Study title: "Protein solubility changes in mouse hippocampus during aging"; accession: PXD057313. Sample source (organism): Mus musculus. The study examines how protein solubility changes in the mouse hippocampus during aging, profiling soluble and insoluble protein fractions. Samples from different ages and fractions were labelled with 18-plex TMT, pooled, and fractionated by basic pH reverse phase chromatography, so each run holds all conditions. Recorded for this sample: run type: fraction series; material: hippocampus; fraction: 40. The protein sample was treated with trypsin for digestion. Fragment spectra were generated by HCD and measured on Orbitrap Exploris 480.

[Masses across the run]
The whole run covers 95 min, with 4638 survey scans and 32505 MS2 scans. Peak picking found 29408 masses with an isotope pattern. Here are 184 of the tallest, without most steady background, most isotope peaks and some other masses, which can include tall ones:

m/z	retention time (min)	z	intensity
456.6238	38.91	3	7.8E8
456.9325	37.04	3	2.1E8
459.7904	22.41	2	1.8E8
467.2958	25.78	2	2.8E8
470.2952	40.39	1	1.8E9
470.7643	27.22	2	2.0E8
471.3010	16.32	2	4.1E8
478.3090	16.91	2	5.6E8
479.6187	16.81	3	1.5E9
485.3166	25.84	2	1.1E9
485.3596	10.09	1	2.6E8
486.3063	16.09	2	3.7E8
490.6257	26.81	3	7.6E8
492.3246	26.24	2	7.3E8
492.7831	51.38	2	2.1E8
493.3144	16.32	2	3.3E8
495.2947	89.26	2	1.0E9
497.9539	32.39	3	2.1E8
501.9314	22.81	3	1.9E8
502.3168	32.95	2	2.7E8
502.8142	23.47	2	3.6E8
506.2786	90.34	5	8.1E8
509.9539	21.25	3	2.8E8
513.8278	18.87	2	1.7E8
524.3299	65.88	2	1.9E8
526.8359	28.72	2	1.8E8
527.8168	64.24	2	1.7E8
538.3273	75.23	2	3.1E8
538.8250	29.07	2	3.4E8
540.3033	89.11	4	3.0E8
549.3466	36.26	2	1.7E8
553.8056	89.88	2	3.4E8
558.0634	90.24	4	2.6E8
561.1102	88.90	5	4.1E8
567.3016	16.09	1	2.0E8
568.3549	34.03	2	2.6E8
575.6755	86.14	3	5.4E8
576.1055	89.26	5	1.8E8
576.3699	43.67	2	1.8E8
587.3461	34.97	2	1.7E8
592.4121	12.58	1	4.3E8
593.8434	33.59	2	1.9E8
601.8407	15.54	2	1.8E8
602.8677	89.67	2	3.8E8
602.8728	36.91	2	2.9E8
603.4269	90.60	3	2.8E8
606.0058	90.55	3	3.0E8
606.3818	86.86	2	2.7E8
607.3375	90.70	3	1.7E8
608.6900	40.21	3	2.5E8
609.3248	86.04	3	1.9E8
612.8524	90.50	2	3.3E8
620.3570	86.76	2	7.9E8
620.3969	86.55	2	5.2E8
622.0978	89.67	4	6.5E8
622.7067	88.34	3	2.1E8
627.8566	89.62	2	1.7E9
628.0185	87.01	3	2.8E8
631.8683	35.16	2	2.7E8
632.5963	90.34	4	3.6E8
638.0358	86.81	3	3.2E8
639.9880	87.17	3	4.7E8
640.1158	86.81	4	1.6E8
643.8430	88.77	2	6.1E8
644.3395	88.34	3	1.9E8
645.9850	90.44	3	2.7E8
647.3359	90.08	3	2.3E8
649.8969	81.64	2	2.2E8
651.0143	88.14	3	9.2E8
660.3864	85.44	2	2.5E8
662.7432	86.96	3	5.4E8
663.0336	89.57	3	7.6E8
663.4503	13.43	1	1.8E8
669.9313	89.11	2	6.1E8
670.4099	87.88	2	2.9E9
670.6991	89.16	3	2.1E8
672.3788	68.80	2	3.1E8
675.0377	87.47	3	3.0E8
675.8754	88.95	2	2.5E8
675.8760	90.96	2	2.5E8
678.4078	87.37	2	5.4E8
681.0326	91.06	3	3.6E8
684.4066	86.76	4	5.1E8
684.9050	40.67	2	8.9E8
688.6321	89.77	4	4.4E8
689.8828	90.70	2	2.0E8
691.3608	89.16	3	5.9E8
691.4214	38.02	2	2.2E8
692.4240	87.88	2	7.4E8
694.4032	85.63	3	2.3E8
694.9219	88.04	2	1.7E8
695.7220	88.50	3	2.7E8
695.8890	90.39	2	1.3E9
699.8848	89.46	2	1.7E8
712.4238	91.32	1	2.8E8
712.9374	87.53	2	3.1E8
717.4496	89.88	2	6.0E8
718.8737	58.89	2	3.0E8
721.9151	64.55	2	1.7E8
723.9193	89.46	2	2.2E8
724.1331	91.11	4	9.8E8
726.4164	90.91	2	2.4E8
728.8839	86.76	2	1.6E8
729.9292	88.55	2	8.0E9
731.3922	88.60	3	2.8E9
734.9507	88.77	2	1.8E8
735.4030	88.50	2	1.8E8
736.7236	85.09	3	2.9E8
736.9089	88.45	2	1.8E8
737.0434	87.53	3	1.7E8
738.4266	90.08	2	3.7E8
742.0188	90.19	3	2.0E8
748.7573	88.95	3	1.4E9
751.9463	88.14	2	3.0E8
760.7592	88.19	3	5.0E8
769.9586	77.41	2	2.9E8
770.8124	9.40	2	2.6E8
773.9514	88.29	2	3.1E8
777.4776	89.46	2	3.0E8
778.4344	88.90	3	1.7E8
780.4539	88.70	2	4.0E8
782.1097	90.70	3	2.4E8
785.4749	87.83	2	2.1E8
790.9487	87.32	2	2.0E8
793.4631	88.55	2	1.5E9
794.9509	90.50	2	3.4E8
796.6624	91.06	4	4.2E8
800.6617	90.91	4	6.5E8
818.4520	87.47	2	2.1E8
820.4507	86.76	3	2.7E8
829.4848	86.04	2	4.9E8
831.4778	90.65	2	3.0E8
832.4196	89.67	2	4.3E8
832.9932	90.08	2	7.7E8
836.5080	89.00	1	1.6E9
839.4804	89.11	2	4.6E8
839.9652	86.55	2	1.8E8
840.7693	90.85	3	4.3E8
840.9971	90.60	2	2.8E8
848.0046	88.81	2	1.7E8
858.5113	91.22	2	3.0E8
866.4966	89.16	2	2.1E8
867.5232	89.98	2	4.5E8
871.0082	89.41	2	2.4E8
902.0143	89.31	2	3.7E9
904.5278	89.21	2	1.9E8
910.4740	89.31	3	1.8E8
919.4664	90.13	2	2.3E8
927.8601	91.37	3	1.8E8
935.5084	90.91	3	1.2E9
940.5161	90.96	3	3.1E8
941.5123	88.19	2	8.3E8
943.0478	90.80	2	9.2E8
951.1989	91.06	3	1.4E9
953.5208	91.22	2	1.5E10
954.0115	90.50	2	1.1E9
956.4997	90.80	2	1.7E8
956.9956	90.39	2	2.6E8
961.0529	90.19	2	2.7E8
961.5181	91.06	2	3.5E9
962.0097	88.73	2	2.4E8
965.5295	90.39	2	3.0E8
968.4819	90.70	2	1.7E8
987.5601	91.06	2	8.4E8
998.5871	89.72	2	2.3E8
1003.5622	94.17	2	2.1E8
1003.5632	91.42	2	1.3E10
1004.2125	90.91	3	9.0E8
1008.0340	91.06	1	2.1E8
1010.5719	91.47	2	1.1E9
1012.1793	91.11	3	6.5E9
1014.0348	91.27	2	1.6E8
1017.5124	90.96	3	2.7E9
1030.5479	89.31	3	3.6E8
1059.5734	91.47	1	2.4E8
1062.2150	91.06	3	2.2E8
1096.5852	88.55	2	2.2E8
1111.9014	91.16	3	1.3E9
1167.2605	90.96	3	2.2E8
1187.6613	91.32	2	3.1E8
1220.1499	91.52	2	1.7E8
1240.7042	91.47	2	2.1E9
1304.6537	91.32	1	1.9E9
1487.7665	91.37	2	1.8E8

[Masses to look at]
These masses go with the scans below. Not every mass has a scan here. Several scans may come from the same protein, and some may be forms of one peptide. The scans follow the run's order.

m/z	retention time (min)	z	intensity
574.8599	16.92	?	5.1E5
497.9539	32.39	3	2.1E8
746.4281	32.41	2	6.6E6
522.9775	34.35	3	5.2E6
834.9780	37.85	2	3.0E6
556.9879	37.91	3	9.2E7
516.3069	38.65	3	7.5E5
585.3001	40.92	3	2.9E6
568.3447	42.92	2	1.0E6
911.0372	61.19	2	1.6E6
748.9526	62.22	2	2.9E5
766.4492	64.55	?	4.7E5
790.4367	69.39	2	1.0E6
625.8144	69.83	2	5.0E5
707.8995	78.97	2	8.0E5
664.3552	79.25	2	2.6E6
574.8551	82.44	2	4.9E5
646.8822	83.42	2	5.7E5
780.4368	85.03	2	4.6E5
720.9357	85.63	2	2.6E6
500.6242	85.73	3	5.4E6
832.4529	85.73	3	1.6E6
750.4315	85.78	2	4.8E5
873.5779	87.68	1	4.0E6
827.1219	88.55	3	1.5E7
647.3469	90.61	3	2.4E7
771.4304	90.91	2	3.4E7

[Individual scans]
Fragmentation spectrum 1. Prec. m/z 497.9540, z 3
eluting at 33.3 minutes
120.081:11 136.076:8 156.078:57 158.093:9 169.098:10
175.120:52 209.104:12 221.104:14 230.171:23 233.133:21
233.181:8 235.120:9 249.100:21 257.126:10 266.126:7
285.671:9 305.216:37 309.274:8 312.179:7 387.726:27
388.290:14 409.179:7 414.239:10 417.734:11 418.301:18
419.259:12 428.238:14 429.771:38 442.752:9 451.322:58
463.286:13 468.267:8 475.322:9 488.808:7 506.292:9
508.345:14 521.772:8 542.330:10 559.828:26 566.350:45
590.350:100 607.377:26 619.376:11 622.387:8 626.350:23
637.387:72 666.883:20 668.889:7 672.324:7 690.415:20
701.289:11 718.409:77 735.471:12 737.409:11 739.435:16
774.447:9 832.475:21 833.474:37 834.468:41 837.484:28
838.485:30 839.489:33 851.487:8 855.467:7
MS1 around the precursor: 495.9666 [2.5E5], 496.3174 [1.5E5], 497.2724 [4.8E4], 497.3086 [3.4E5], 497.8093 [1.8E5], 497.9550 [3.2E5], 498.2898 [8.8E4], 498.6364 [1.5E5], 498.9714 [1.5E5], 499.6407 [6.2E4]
Suggested sequence: [+304.2071]-LGDQHADK[+304.2071]
Confidence in the match: 0.99
From: Amphiphysin (Amph, Q7TQF7)
Peak annotations:
451.322 y1
566.350 y2
637.387 y3
774.447 y4
387.726 y4^2
418.301 b1
475.322 b2
590.350 b3
718.409 b4
855.467 b5
428.238 b5^2
619.376 y3-H2O
442.752 y5-H2O^2
690.415 a4
305.216 cleaved tag

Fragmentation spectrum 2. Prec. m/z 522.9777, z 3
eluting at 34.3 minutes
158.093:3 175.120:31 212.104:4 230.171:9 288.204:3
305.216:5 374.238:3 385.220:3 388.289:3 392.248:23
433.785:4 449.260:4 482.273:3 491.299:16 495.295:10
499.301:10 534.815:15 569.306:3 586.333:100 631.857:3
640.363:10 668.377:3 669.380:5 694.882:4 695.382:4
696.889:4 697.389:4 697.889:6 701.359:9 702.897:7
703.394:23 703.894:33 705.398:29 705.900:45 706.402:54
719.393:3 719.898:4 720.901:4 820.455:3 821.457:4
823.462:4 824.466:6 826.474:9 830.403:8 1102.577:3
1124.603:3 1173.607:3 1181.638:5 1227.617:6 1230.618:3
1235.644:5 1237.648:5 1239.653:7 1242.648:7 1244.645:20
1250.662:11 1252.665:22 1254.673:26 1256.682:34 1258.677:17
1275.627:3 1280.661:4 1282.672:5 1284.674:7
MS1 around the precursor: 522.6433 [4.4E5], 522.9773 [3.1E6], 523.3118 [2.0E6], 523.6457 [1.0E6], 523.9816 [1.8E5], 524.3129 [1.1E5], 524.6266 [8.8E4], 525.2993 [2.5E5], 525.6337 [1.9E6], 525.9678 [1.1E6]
Suggested sequence: [+304.2071]-K[+304.2071]EDSPNLR
Confidence in the match: 0.99
From: Glutathione S-transferase omega-1 (Gsto1, O09131)
Peak annotations:
175.120 y1
288.204 y2
499.301 y4
586.333 y5
701.359 y6
830.403 y7
433.785 b2^2
491.299 b3^2
534.815 b4^2
640.363 b6^2
158.093 y1-NH3
385.220 y3-NH3
482.273 y4-NH3
569.306 y5-NH3
305.216 cleaved tag

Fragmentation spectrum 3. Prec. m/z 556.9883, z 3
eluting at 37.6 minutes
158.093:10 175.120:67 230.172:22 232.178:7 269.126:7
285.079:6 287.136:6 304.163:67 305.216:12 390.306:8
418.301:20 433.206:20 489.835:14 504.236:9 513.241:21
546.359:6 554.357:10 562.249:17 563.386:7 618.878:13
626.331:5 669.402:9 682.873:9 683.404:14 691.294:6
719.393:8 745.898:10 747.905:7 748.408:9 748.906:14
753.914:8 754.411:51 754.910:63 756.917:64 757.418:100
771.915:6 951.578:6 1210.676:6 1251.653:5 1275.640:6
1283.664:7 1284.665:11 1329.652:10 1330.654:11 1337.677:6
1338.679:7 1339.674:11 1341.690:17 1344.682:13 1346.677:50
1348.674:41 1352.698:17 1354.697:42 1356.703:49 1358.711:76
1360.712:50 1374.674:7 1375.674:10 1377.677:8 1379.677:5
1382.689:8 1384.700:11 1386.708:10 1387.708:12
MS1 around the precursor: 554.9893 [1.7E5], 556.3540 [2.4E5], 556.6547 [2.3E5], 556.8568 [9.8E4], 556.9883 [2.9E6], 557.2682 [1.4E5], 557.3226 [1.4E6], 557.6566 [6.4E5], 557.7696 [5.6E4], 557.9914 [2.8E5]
Suggested sequence: [+304.2071]-LQK[+304.2071]EEEER
Confidence in the match: 0.99
From: Calcium-dependent secretion activator 1 (Cadps, Q80TJ1)
Peak annotations:
175.120 y1
304.163 y2
433.206 y3
562.249 y4
691.294 y5
1251.653 y7
626.331 y7^2
418.301 b1
546.359 b2
489.835 b3^2
554.357 b4^2
618.878 b5^2
683.404 b6^2
158.093 y1-NH3
287.136 y2-NH3
390.306 a1
305.216 cleaved tag

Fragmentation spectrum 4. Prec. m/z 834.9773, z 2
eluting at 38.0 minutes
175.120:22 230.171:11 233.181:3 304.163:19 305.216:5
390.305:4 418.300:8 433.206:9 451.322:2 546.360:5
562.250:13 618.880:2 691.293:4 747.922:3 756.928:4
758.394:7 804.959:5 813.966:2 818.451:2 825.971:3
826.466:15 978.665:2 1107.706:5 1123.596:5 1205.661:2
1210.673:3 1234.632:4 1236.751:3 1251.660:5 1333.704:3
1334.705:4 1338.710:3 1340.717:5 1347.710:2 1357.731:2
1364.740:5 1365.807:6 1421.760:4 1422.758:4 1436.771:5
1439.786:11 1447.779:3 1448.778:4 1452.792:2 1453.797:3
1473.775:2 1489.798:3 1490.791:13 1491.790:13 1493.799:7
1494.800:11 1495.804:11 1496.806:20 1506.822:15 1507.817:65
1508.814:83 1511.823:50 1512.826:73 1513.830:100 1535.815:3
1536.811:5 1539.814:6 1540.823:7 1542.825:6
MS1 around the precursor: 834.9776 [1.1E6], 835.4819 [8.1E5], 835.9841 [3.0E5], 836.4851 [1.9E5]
The same neutral mass as scan 3, at another charge and at about the same time. Shared peaks include scan 3's b2, b5^2, y1, y2, y3, y4, y5 and y7.
Suggested sequence: [+304.2071]-LQK[+304.2071]EEEER
Confidence in the match: 0.99
From: Calcium-dependent secretion activator 1 (Cadps, Q80TJ1)
Peak annotations:
175.120 y1
304.163 y2
433.206 y3
562.250 y4
691.293 y5
1123.596 y6
1251.660 y7
418.300 b1
546.360 b2
978.665 b3
1107.706 b4
1236.751 b5
618.880 b5^2
747.922 b7^2
1234.632 y7-NH3
390.305 a1
825.971 precursor-H2O^2
826.466 precursor-NH3^2
305.216 cleaved tag

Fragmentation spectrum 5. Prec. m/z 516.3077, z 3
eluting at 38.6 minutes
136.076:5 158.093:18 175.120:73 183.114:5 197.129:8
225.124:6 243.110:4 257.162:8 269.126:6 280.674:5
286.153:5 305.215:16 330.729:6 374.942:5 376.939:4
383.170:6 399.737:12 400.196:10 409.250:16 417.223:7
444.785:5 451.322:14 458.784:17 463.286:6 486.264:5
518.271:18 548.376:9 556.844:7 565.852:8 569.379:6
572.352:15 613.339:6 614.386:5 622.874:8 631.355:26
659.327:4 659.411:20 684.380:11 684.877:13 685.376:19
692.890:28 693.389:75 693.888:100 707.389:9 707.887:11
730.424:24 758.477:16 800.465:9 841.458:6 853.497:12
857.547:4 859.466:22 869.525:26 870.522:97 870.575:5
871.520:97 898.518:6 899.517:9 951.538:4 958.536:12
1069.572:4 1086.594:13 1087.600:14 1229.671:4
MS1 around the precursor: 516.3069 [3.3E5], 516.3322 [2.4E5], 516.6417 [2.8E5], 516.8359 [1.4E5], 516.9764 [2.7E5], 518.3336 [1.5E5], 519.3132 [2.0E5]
Suggested sequence: [+304.2071]-RQVEVLTNQR
Confidence in the match: 0.99
From: Desmin (Des, P31001)
Peak annotations:
175.120 y1
417.223 y3
518.271 y4
631.355 y5
730.424 y6
859.466 y7
958.536 y8
1086.594 y9
409.250 b4^2
458.784 b5^2
565.852 b7^2
622.874 b8^2
158.093 y1-NH3
286.153 y2-NH3
400.196 y3-NH3
613.339 y5-H2O
841.458 y7-H2O
1069.572 y9-NH3
572.352 b2-NH3
800.465 b4-NH3
556.844 b7-H2O^2
305.215 cleaved tag
1087.600 y9 isotope

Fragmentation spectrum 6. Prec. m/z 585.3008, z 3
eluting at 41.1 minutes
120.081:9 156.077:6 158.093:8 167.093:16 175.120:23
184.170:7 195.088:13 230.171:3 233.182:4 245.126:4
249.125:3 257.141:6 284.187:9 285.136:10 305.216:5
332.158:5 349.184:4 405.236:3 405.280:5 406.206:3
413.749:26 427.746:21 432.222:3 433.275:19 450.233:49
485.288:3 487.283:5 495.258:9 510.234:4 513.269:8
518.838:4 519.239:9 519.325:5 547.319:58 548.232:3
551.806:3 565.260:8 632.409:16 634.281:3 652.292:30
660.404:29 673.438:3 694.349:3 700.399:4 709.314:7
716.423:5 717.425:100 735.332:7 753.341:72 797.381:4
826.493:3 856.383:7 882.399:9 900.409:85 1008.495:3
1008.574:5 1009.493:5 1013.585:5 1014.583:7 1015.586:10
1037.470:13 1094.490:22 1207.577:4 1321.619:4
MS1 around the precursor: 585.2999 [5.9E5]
Suggested sequence: [+304.2071]-QNLGHFTSDTSSR
Confidence in the match: 0.99
From: Tomoregulin-1 (Tmeff1, Q6PFE7)
Peak annotations:
175.120 y1
349.184 y3
450.233 y4
565.260 y5
652.292 y6
753.341 y7
900.409 y8
1037.470 y9
519.239 y9^2
1094.490 y10
1207.577 y11
1321.619 y12
433.275 b1
547.319 b2
660.404 b3
717.425 b4
427.746 b5^2
551.806 b7^2
158.093 y1-NH3
245.126 y2-NH3
332.158 y3-NH3
432.222 y4-H2O
548.232 y5-NH3
634.281 y6-H2O
735.332 y7-H2O
882.399 y8-H2O
510.234 y9-H2O^2
700.399 b4-NH3
694.349 b10-H2O^2
405.280 a1
519.325 a2
632.409 a3
167.093 internal GH-CO
195.088 internal GH
249.125 internal FT
257.141 internal HF-CO
285.136 internal HF
120.081 imm(F)
305.216 cleaved tag

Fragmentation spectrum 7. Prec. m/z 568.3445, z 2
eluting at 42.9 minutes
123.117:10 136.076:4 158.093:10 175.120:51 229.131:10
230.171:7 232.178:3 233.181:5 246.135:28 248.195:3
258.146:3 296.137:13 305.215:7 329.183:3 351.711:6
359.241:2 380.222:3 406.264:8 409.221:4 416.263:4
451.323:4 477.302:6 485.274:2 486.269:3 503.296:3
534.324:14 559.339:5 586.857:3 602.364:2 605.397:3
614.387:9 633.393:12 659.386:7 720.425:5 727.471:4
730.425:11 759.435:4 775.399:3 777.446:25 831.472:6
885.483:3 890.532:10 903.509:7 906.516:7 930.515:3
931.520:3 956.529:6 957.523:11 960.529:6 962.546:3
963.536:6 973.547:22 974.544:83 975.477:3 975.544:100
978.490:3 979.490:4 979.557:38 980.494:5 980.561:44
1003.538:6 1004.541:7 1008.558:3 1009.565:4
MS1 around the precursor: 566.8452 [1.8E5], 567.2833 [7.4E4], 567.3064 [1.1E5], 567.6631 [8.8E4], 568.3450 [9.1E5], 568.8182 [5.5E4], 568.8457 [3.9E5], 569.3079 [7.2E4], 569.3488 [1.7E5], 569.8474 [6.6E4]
Suggested sequence: [+304.2071]-TAGVSGLAR
Confidence in the match: 0.99
From: E3 ubiquitin-protein ligase TRIP12 (Trip12, G5E870)
Peak annotations:
175.120 y1
359.241 y3
416.263 y4
503.296 y5
602.364 y6
659.386 y7
730.425 y8
406.264 b1
477.302 b2
534.324 b3
633.393 b4
720.425 b5
777.446 b6
890.532 b7
158.093 y1-NH3
229.131 y2-NH3
486.269 y5-NH3
759.435 b6-H2O
605.397 a4
559.339 precursor-H2O^2
258.146 internal SGL
329.183 internal SGLA
305.215 cleaved tag

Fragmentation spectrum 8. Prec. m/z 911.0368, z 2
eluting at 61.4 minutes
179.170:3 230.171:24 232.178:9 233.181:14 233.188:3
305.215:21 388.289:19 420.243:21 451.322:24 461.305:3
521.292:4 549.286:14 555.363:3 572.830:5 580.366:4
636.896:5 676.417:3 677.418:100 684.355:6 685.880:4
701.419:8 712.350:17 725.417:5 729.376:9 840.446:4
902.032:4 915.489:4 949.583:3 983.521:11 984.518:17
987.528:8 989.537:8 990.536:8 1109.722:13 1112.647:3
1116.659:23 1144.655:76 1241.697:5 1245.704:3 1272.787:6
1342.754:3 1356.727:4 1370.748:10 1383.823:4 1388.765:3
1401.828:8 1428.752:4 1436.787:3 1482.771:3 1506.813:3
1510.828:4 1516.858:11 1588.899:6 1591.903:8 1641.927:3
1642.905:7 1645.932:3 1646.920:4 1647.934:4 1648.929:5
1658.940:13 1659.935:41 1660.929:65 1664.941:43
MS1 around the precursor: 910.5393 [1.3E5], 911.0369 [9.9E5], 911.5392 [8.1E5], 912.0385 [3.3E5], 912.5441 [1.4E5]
Suggested sequence: [+304.2071]-DEYK[+304.2071]PEK[+304.2071]
Confidence in the match: 0.99
From: PH and SEC7 domain-containing protein 3 (Psd3, Q2PFD7)
Peak annotations:
451.322 y1
580.366 y2
677.418 y3
1109.722 y4
555.363 y4^2
1272.787 y5
636.896 y5^2
1401.828 y6
701.419 y6^2
420.243 b1
549.286 b2
712.350 b3
1144.655 b4
572.830 b4^2
1241.697 b5
1370.748 b6
685.880 b6^2
1383.823 y6-H2O
521.292 a2
684.355 a3
1116.659 a4
1342.754 a6
902.032 precursor-H2O^2
725.417 internal EYK[+304.2071]
305.215 cleaved tag

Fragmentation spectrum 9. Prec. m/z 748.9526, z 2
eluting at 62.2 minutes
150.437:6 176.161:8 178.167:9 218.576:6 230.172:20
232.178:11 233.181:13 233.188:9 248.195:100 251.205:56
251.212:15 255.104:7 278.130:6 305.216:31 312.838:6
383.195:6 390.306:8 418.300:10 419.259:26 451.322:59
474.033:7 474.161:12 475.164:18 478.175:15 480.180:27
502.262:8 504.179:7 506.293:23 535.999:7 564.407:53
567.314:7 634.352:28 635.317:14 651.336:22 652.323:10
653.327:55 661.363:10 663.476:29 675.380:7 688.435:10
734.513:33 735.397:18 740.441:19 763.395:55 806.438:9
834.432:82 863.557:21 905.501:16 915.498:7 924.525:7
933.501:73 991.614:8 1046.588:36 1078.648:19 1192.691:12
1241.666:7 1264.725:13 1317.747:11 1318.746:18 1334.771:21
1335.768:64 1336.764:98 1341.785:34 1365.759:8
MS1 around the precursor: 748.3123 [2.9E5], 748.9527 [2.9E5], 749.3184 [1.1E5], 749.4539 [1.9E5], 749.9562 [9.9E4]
Suggested sequence: [+304.2071]-NSQEAVLK[+304.2071]
Confidence in the match: 0.99
From: Tyrosine-protein kinase Fer (Fer, P70451)
Peak annotations:
451.322 y1
564.407 y2
663.476 y3
734.513 y4
863.557 y5
991.614 y6
1078.648 y7
419.259 b1
506.293 b2
634.352 b3
763.395 b4
834.432 b5
933.501 b6
1046.588 b7
915.498 b6-H2O
735.397 a4
806.438 a5
905.501 a6
740.441 precursor-NH3^2
305.216 cleaved tag

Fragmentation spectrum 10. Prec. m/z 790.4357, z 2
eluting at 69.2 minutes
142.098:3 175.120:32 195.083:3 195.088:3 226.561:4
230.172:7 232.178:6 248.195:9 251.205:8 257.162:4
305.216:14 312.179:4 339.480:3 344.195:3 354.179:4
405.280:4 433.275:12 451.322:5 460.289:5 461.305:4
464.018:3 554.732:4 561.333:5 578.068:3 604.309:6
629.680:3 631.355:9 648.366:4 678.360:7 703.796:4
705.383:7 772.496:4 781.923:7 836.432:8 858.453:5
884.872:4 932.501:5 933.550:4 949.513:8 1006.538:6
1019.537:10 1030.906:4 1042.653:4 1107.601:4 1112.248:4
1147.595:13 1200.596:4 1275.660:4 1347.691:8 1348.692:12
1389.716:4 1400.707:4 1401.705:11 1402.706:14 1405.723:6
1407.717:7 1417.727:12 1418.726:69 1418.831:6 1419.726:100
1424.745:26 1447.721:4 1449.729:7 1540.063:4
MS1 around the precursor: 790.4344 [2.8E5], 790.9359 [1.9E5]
Suggested sequence: [+304.2071]-QQSGMLGNSVVR
Confidence in the match: 0.99
From: Dedicator of cytokinesis protein 9 (Dock9, Q8BIK4)
Peak annotations:
175.120 y1
460.289 y4
631.355 y6
932.501 y9
1019.537 y10
1147.595 y11
433.275 b1
561.333 b2
648.366 b3
705.383 b4
836.432 b5
949.513 b6
1006.538 b7
257.162 y2-NH3
858.453 y8-NH3
405.280 a1
781.923 precursor-NH3^2
305.216 cleaved tag

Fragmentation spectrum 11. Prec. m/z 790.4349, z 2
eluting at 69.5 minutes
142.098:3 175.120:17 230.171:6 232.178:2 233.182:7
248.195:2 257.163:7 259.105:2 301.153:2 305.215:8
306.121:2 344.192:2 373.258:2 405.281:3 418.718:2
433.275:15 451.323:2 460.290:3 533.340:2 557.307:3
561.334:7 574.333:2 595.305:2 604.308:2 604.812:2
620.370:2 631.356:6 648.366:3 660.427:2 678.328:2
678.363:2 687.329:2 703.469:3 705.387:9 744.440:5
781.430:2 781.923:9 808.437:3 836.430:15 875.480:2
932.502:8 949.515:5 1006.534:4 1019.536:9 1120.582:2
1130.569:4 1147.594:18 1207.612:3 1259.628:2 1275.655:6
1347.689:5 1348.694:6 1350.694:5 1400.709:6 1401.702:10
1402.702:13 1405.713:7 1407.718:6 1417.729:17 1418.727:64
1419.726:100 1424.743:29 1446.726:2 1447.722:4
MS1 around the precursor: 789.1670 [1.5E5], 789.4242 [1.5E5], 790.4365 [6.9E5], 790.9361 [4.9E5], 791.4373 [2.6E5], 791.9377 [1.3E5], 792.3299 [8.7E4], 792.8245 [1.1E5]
Same precursor as scan 10 and at about the same time. Recurring here: that scan's b6, b7, y1, y4, y6, y9, y10 and y11.
Suggested sequence: [+304.2071]-QQSGMLGNSVVR
Confidence in the match: 0.99
From: Dedicator of cytokinesis protein 9 (Dock9, Q8BIK4)
Peak annotations:
175.120 y1
373.258 y3
460.290 y4
574.333 y5
631.356 y6
744.440 y7
875.480 y8
932.502 y9
1019.536 y10
1147.594 y11
433.275 b1
561.334 b2
648.366 b3
705.387 b4
836.430 b5
949.515 b6
1006.534 b7
1120.582 b8
1207.612 b9
257.163 y2-NH3
557.307 y5-NH3
1130.569 y11-NH3
405.281 a1
533.340 a2
620.370 a3
808.437 a5
781.430 precursor-H2O^2
781.923 precursor-NH3^2
259.105 internal GNS
301.153 internal NSV
305.215 cleaved tag

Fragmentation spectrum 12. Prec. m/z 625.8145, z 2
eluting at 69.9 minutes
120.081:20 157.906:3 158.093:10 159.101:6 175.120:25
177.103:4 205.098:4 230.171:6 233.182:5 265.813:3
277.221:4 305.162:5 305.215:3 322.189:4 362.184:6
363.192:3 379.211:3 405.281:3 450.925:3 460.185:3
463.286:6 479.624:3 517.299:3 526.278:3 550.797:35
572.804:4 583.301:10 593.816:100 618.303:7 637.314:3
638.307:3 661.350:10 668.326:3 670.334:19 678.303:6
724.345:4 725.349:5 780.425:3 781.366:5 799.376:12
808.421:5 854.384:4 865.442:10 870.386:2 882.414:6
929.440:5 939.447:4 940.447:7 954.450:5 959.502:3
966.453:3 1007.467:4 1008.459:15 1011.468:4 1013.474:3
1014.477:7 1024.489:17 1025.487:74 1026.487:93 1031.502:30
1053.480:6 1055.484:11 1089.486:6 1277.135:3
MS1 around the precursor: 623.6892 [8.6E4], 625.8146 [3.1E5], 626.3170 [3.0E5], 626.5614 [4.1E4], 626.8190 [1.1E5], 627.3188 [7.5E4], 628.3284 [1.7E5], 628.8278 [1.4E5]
Suggested sequence: [+304.2071]-M[+15.9949]ESGFGFR
Confidence in the match: 0.99
From: Membrane-associated guanylate kinase, WW and PDZ domain-containing protein 2 (Magi2, Q9WVQ1)
Peak annotations:
175.120 y1
322.189 y2
379.211 y3
526.278 y4
583.301 y5
670.334 y6
799.376 y7
668.326 b3
725.349 b4
929.440 b6
158.093 y1-NH3
305.162 y2-NH3
362.184 y3-NH3
781.366 y7-H2O
517.299 b2-CH4SO
661.350 b4-CH4SO
808.421 b5-CH4SO
865.442 b6-CH4SO
593.816 precursor-CH4SO^2
120.081 imm(F)
305.215 cleaved tag

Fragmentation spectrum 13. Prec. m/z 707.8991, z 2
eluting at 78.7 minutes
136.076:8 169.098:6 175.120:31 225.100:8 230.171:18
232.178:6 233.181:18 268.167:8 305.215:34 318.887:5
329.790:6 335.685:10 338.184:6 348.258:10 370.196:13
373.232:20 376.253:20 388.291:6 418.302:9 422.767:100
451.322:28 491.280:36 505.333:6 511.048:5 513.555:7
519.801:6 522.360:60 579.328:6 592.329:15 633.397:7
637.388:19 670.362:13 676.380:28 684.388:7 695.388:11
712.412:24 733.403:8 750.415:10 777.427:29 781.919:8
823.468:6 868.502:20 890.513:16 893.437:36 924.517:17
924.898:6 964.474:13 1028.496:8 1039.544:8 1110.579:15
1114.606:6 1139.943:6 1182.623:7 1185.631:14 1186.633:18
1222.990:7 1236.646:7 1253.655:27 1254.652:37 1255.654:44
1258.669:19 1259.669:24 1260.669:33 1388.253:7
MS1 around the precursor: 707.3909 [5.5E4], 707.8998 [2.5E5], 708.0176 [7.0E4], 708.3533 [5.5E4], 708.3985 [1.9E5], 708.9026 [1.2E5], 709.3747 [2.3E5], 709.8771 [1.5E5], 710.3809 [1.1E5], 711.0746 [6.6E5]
Suggested sequence: [+304.2071]-ADTWDAK[+304.2071]
Confidence in the match: 0.99
From: E3 ubiquitin-protein ligase TRIP12 (Trip12, G5E870)
Peak annotations:
451.322 y1
522.360 y2
637.388 y3
823.468 y4
924.517 y5
1039.544 y6
376.253 b1
491.280 b2
592.329 b3
893.437 b5
964.474 b6
505.333 y2-NH3
348.258 a1
305.215 cleaved tag

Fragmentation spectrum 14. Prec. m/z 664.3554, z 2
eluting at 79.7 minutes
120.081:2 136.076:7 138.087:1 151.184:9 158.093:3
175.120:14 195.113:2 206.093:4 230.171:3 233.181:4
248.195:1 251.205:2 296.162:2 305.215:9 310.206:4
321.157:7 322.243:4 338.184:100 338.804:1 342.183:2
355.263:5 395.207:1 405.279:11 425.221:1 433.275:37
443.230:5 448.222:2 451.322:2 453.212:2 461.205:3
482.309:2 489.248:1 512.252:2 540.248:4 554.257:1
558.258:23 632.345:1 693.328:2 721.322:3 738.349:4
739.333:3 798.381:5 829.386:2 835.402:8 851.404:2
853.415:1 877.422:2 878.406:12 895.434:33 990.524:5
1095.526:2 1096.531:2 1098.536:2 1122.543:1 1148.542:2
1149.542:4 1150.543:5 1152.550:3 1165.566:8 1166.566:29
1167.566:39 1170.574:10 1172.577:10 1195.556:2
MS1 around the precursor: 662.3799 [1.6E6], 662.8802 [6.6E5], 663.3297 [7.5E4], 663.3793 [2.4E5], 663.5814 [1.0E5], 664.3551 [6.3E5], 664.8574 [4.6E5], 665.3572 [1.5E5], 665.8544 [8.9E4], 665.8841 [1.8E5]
Suggested sequence: [+304.2071]-QPPFTDYR
Confidence in the match: 0.98
From: Membrane-associated guanylate kinase, WW and PDZ domain-containing protein 2 (Magi2, Q9WVQ1)
Peak annotations:
175.120 y1
338.184 y2
453.212 y3
554.257 y4
798.381 y6
895.434 y7
448.222 y7^2
433.275 b1
990.524 b6
158.093 y1-NH3
321.157 y2-NH3
877.422 y7-H2O
878.406 y7-NH3
405.279 a1
195.113 internal PP
342.183 internal PPF
443.230 internal PPFT
461.205 internal PFTD
558.258 internal PPFTD
721.322 internal PPFTDY
120.081 imm(F)
136.076 imm(Y)
305.215 cleaved tag

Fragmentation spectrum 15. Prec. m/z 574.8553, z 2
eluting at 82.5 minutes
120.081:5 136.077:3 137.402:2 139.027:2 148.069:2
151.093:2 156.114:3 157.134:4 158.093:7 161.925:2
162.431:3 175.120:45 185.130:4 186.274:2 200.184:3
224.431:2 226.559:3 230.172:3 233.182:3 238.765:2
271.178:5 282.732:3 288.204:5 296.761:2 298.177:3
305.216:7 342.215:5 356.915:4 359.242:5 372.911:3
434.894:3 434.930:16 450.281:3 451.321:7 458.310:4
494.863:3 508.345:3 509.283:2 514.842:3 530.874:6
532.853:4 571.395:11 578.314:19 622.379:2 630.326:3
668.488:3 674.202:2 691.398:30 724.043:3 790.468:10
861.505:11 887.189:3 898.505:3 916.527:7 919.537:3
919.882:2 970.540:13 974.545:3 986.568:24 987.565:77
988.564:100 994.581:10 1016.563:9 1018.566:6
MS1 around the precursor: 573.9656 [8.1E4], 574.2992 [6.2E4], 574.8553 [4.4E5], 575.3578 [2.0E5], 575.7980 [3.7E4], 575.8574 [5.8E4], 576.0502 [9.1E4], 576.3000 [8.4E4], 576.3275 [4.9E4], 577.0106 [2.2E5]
Suggested sequence: [+304.2071]-GSELVALR
Confidence in the match: 0.98
From: Leucine zipper putative tumor suppressor 2 (Lzts2, Q91YU6)
Peak annotations:
175.120 y1
288.204 y2
359.242 y3
458.310 y4
571.395 y5
578.314 b3
691.398 b4
790.468 b5
861.505 b6
158.093 y1-NH3
271.178 y2-NH3
342.215 y3-NH3
305.216 cleaved tag

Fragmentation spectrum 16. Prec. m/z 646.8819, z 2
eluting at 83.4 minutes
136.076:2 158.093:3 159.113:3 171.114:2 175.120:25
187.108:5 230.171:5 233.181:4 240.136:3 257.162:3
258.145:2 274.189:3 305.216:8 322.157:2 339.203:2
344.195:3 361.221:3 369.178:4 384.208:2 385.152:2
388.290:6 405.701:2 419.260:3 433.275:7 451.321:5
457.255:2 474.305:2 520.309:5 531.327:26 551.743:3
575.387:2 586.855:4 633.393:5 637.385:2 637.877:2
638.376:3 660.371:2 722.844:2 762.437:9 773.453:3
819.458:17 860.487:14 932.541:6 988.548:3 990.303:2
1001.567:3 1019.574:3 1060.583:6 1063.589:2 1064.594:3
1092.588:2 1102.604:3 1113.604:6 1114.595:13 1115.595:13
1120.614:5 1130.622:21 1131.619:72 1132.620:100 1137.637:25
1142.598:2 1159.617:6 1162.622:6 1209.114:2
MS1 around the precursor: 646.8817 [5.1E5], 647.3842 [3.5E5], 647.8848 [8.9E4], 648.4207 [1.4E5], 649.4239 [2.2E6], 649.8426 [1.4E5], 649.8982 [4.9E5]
Suggested sequence: [+304.2071]-QSLEGLSVR
Confidence in the match: 0.99
From: Putative lipid scramblase CLPTM1 (Clptm1, Q8VBZ3)
Peak annotations:
175.120 y1
274.189 y2
361.221 y3
474.305 y4
531.327 y5
660.371 y6
773.453 y7
860.487 y8
433.275 b1
520.309 b2
633.393 b3
762.437 b4
819.458 b5
932.541 b6
1019.574 b7
158.093 y1-NH3
257.162 y2-NH3
344.195 y3-NH3
1001.567 b7-H2O
637.877 precursor-H2O^2
240.136 internal GLS-H2O
258.145 internal GLS
305.216 cleaved tag
638.376 precursor-H2O^2 isotope

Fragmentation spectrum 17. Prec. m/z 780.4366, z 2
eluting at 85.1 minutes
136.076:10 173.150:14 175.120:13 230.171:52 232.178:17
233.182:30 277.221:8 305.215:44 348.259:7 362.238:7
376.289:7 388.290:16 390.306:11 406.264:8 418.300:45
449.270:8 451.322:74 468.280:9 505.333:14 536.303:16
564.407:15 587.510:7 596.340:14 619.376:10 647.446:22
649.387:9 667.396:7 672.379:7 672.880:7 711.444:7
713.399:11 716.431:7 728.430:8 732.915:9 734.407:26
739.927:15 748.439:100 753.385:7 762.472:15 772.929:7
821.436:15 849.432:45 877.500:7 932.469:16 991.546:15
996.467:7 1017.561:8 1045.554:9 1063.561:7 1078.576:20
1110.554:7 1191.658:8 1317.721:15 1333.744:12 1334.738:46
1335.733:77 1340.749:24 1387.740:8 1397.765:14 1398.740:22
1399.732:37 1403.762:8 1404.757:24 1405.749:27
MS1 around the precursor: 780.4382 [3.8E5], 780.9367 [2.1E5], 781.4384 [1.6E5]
Suggested sequence: [+304.2071]-LSNDDM[+15.9949]LK[+304.2071]
Confidence in the match: 0.99
From: Dedicator of cytokinesis protein 9 (Dock9, Q8BIK4)
Peak annotations:
451.322 y1
564.407 y2
711.444 y3
418.300 b1
505.333 b2
619.376 b3
734.407 b4
849.432 b5
996.467 b6
647.446 y3-CH4SO
762.472 y4-CH4SO
877.500 y5-CH4SO
991.546 y6-CH4SO
1078.576 y7-CH4SO
932.469 b6-CH4SO
1045.554 b7-CH4SO
390.306 a1
821.436 a5
748.439 precursor-CH4SO^2
305.215 cleaved tag

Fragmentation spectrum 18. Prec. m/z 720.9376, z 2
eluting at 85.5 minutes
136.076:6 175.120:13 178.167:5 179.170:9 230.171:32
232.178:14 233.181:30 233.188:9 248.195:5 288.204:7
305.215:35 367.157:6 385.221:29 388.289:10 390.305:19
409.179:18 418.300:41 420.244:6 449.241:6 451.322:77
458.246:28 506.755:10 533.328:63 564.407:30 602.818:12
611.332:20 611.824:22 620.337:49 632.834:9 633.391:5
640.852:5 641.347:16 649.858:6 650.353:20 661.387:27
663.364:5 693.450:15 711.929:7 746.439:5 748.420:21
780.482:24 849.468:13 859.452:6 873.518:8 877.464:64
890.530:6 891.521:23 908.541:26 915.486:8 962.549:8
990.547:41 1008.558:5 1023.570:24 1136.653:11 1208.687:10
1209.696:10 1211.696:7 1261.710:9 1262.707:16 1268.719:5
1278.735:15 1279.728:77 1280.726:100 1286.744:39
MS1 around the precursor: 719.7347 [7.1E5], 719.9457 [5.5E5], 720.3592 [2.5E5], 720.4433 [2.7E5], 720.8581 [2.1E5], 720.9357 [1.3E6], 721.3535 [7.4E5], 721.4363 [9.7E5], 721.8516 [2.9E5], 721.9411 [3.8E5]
Suggested sequence: [+304.2071]-LDQSEIK[+304.2071]
Confidence in the match: 0.85
Alternative assignments: [+304.2071]-IDQSEIK[+304.2071], 0.10
I/L variants: identical fragment masses.
From: Dedicator of cytokinesis protein 9 (Dock9, Q8BIK4) (or a close relative)
Peak annotations (top candidate):
451.322 y1
564.407 y2
693.450 y3
780.482 y4
908.541 y5
1023.570 y6
418.300 b1
533.328 b2
661.387 b3
748.420 b4
877.464 b5
990.547 b6
890.530 y5-H2O
891.521 y5-NH3
859.452 b5-H2O
390.305 a1
633.391 a3
849.468 a5
962.549 a6
711.929 precursor-H2O^2
305.215 cleaved tag

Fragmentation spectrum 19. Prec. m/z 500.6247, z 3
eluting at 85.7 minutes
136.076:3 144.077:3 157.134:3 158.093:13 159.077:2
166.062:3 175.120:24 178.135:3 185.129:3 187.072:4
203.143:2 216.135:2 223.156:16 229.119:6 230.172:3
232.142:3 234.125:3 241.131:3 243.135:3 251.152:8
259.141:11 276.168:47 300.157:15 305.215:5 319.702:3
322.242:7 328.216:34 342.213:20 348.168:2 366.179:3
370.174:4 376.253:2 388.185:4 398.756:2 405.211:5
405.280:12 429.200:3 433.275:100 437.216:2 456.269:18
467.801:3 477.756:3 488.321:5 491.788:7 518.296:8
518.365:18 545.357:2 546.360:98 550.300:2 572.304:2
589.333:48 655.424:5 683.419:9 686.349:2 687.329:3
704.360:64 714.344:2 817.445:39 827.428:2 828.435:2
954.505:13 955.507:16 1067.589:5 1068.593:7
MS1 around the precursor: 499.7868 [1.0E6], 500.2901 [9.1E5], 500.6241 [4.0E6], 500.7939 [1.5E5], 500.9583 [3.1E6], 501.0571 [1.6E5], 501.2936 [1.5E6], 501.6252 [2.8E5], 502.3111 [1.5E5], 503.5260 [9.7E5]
Suggested sequence: [+304.2071]-QLHIDALETR
Confidence in the match: 0.99
From: Sorting nexin-16 (Snx16, Q8C080)
Peak annotations:
175.120 y1
276.168 y2
405.211 y3
518.296 y4
589.333 y5
704.360 y6
817.445 y7
954.505 y8
477.756 y8^2
1067.589 y9
433.275 b1
546.360 b2
683.419 b3
342.213 b3^2
398.756 b4^2
456.269 b5^2
491.788 b6^2
158.093 y1-NH3
259.141 y2-NH3
388.185 y3-NH3
572.304 y5-NH3
686.349 y6-H2O
687.329 y6-NH3
405.280 a1
518.365 a2
655.424 a3
157.134 internal AL-CO
159.077 internal DA-CO
185.129 internal AL
187.072 internal DA
223.156 internal LH-CO
229.119 internal ID
243.135 internal LE
251.152 internal LH
300.157 internal IDA
366.179 internal HID
429.200 internal DALE
437.216 internal HIDA
305.215 cleaved tag

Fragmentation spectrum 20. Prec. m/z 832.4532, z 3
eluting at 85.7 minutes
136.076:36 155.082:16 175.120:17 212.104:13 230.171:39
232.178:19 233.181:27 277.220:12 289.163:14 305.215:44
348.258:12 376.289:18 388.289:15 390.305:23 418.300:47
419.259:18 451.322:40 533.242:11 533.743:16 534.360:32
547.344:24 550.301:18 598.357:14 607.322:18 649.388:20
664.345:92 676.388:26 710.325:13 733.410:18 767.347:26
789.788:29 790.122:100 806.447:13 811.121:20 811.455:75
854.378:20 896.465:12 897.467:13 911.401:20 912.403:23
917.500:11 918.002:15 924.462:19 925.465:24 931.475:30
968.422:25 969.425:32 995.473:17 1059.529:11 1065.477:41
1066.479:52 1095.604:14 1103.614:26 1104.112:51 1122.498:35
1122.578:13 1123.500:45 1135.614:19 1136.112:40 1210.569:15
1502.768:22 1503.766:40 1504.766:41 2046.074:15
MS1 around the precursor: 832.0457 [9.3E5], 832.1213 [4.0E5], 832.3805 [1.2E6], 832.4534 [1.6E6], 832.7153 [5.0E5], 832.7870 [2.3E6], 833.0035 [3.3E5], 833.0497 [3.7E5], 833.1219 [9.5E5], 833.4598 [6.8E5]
Suggested sequence: [+304.2071]-IEEGM[+15.9949]DQINK[+304.2071]DM[+15.9949]K[+304.2071]
Confidence in the match: 0.90
From: Synaptosomal-associated protein 25 (Snap25, P60879)
Peak annotations:
451.322 y1
598.357 y2
607.322 y10^3
418.300 b1
547.344 b2
676.388 b3
733.410 b4
995.473 b6
534.360 y2-CH4SO
649.388 y3-CH4SO
931.475 b6-CH4SO
1059.529 b7-CH4SO
390.305 a1
811.121 precursor-CH4SO^3
305.215 cleaved tag

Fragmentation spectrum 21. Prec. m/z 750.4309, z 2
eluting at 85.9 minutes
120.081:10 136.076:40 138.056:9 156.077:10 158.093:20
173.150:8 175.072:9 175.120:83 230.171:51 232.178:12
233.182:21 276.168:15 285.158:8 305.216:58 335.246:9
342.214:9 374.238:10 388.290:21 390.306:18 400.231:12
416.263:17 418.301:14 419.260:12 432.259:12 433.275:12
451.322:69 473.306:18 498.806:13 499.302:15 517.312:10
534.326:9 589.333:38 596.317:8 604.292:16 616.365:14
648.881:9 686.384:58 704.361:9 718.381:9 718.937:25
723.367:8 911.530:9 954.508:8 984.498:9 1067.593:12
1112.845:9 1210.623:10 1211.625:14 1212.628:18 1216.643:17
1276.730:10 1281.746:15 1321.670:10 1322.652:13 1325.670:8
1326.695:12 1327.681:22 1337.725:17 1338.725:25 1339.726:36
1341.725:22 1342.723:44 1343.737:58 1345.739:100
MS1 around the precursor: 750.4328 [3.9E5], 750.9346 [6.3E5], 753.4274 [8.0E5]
The same neutral mass as scan 19, in a different charge state and at about the same time. Recurring here: scan 19's b1, y1, y2, y5, y6, y8 and y9.
Suggested sequence: [+304.2071]-QLHIDALETR
Confidence in the match: 0.99
From: Sorting nexin-16 (Snx16, Q8C080)
Peak annotations:
175.120 y1
276.168 y2
589.333 y5
704.361 y6
954.508 y8
1067.593 y9
433.275 b1
911.530 b5
158.093 y1-NH3
305.216 cleaved tag

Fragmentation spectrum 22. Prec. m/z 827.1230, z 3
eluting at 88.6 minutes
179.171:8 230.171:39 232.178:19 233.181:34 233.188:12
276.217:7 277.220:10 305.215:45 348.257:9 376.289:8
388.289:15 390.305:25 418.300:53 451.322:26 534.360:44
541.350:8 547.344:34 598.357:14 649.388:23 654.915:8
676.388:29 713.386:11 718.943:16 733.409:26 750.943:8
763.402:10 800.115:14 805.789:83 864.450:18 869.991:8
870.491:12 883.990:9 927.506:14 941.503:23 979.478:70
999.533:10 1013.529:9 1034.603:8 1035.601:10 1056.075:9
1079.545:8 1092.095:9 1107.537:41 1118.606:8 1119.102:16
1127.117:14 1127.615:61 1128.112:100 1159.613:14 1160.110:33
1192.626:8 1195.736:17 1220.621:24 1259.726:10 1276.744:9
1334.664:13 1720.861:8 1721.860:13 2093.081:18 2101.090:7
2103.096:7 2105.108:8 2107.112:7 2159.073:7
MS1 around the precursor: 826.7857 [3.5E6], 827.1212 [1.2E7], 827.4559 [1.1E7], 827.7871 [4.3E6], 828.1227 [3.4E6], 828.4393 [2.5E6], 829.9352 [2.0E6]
Against scan 20, the neutral mass is about 15.99 Da lighter. Recurring here: scan 20's b1, b2, b3, b4, y1 and y2. Shifted by that mass: that scan's b6 to 979.478.
Suggested sequence: [+304.2071]-IEEGMDQINK[+304.2071]DM[+15.9949]K[+304.2071]
Confidence in the match: 0.99
From: Synaptosomal-associated protein 25 (Snap25, P60879)
Peak annotations:
451.322 y1
598.357 y2
713.386 y3
1259.726 y5
750.943 y7^2
418.300 b1
547.344 b2
676.388 b3
733.409 b4
864.450 b5
979.478 b6
1107.537 b7
1220.621 b8
1334.664 b9
883.990 b10^2
941.503 b11^2
534.360 y2-CH4SO
649.388 y3-CH4SO
1195.736 y5-CH4SO
718.943 y7-CH4SO^2
390.305 a1
1079.545 a7
1192.626 a8
805.789 precursor-CH4SO^3
305.215 cleaved tag

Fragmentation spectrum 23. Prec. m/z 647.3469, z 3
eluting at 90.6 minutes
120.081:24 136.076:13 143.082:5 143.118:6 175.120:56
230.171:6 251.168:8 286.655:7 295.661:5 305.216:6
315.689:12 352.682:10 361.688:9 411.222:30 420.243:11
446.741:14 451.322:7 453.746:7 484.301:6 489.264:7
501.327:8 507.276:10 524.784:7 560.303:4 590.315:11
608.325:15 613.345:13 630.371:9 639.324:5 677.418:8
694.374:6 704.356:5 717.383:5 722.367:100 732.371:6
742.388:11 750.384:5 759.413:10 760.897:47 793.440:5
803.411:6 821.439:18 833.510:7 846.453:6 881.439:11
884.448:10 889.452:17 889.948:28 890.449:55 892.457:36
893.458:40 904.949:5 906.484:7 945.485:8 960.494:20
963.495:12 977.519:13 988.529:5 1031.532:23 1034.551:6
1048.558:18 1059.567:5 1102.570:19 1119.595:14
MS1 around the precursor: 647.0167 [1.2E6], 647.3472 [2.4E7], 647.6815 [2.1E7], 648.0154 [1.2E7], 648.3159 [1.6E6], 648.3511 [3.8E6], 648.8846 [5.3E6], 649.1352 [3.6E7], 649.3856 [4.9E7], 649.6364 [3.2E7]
Suggested sequence: [+304.2071]-DSTNVAAAFEEAVRR
Confidence in the match: 0.99
From: Ras-related protein Rab-9A (Rab9a, Q9R0M6)
Peak annotations:
175.120 y1
501.327 y4
251.168 y4^2
630.371 y5
315.689 y5^2
759.413 y6
906.484 y7
453.746 y7^2
977.519 y8
489.264 y8^2
1048.558 y9
524.784 y9^2
1119.595 y10
560.303 y10^2
717.383 y13^2
760.897 y14^2
420.243 b1
507.276 b2
608.325 b3
722.367 b4
821.439 b5
1034.551 b8
484.301 y4-NH3
613.345 y5-NH3
742.388 y6-NH3
889.452 y7-NH3
960.494 y8-NH3
1031.532 y9-NH3
1102.570 y10-NH3
590.315 b3-H2O
704.356 b4-H2O
694.374 a4
793.440 a5
143.082 internal AA
120.081 imm(F)
305.216 cleaved tag

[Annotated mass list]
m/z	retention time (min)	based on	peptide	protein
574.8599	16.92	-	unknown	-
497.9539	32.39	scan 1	[+304.2071]-LGDQHADK[+304.2071]	Amph
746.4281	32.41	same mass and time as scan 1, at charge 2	[+304.2071]-LGDQHADK[+304.2071]	Amph
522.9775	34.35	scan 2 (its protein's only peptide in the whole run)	[+304.2071]-K[+304.2071]EDSPNLR	Gsto1 (rests on one peptide)
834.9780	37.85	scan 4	[+304.2071]-LQK[+304.2071]EEEER	Cadps
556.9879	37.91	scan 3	[+304.2071]-LQK[+304.2071]EEEER	Cadps
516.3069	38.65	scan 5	[+304.2071]-RQVEVLTNQR	Des
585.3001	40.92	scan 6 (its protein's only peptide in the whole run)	[+304.2071]-QNLGHFTSDTSSR	Tmeff1 (rests on one peptide)
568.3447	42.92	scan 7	[+304.2071]-TAGVSGLAR	Trip12
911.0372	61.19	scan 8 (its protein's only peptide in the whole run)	[+304.2071]-DEYK[+304.2071]PEK[+304.2071]	Psd3 (rests on one peptide)
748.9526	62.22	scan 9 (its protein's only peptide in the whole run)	[+304.2071]-NSQEAVLK[+304.2071]	Fer (rests on one peptide)
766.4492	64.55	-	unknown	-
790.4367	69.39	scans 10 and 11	[+304.2071]-QQSGMLGNSVVR	Dock9
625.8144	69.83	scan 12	[+304.2071]-M[+15.9949]ESGFGFR	Magi2
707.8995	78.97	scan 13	[+304.2071]-ADTWDAK[+304.2071]	Trip12
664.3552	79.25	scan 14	[+304.2071]-QPPFTDYR	Magi2
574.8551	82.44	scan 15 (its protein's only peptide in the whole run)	[+304.2071]-GSELVALR	Lzts2 (rests on one peptide)
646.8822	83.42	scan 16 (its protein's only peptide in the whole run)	[+304.2071]-QSLEGLSVR	Clptm1 (rests on one peptide)
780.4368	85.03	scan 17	[+304.2071]-LSNDDM[+15.9949]LK[+304.2071]	Dock9
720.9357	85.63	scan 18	[+304.2071]-LDQSEIK[+304.2071]	Dock9 (or a close relative)
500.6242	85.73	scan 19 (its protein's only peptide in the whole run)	[+304.2071]-QLHIDALETR	Snx16 (rests on one peptide)
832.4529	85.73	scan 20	[+304.2071]-IEEGM[+15.9949]DQINK[+304.2071]DM[+15.9949]K[+304.2071]	Snap25
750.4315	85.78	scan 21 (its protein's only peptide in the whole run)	[+304.2071]-QLHIDALETR	Snx16 (rests on one peptide)
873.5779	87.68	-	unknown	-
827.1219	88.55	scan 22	[+304.2071]-IEEGMDQINK[+304.2071]DM[+15.9949]K[+304.2071]	Snap25
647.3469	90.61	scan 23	[+304.2071]-DSTNVAAAFEEAVRR	Rab9a
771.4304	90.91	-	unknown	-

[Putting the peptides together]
- Scans 7 and 13: 2 peptides of E3 ubiquitin-protein ligase TRIP12 (Trip12, G5E870). These scans cover residues 1100-1108 and 1904-1910 of its 2025 residues.
- Scans 10, 11, 17 and 18: 3 peptides of Dedicator of cytokinesis protein 9 (Dock9, Q8BIK4). These scans cover residues 566-573, 1289-1300 and 1304-1310 of its 2055 residues. 1 of the peptides could also come from a close relative.
- Scans 12 and 14: 2 peptides of Membrane-associated guanylate kinase, WW and PDZ domain-containing protein 2 (Magi2, Q9WVQ1). These scans cover residues 783-790 and 1085-1092 of its 1275 residues.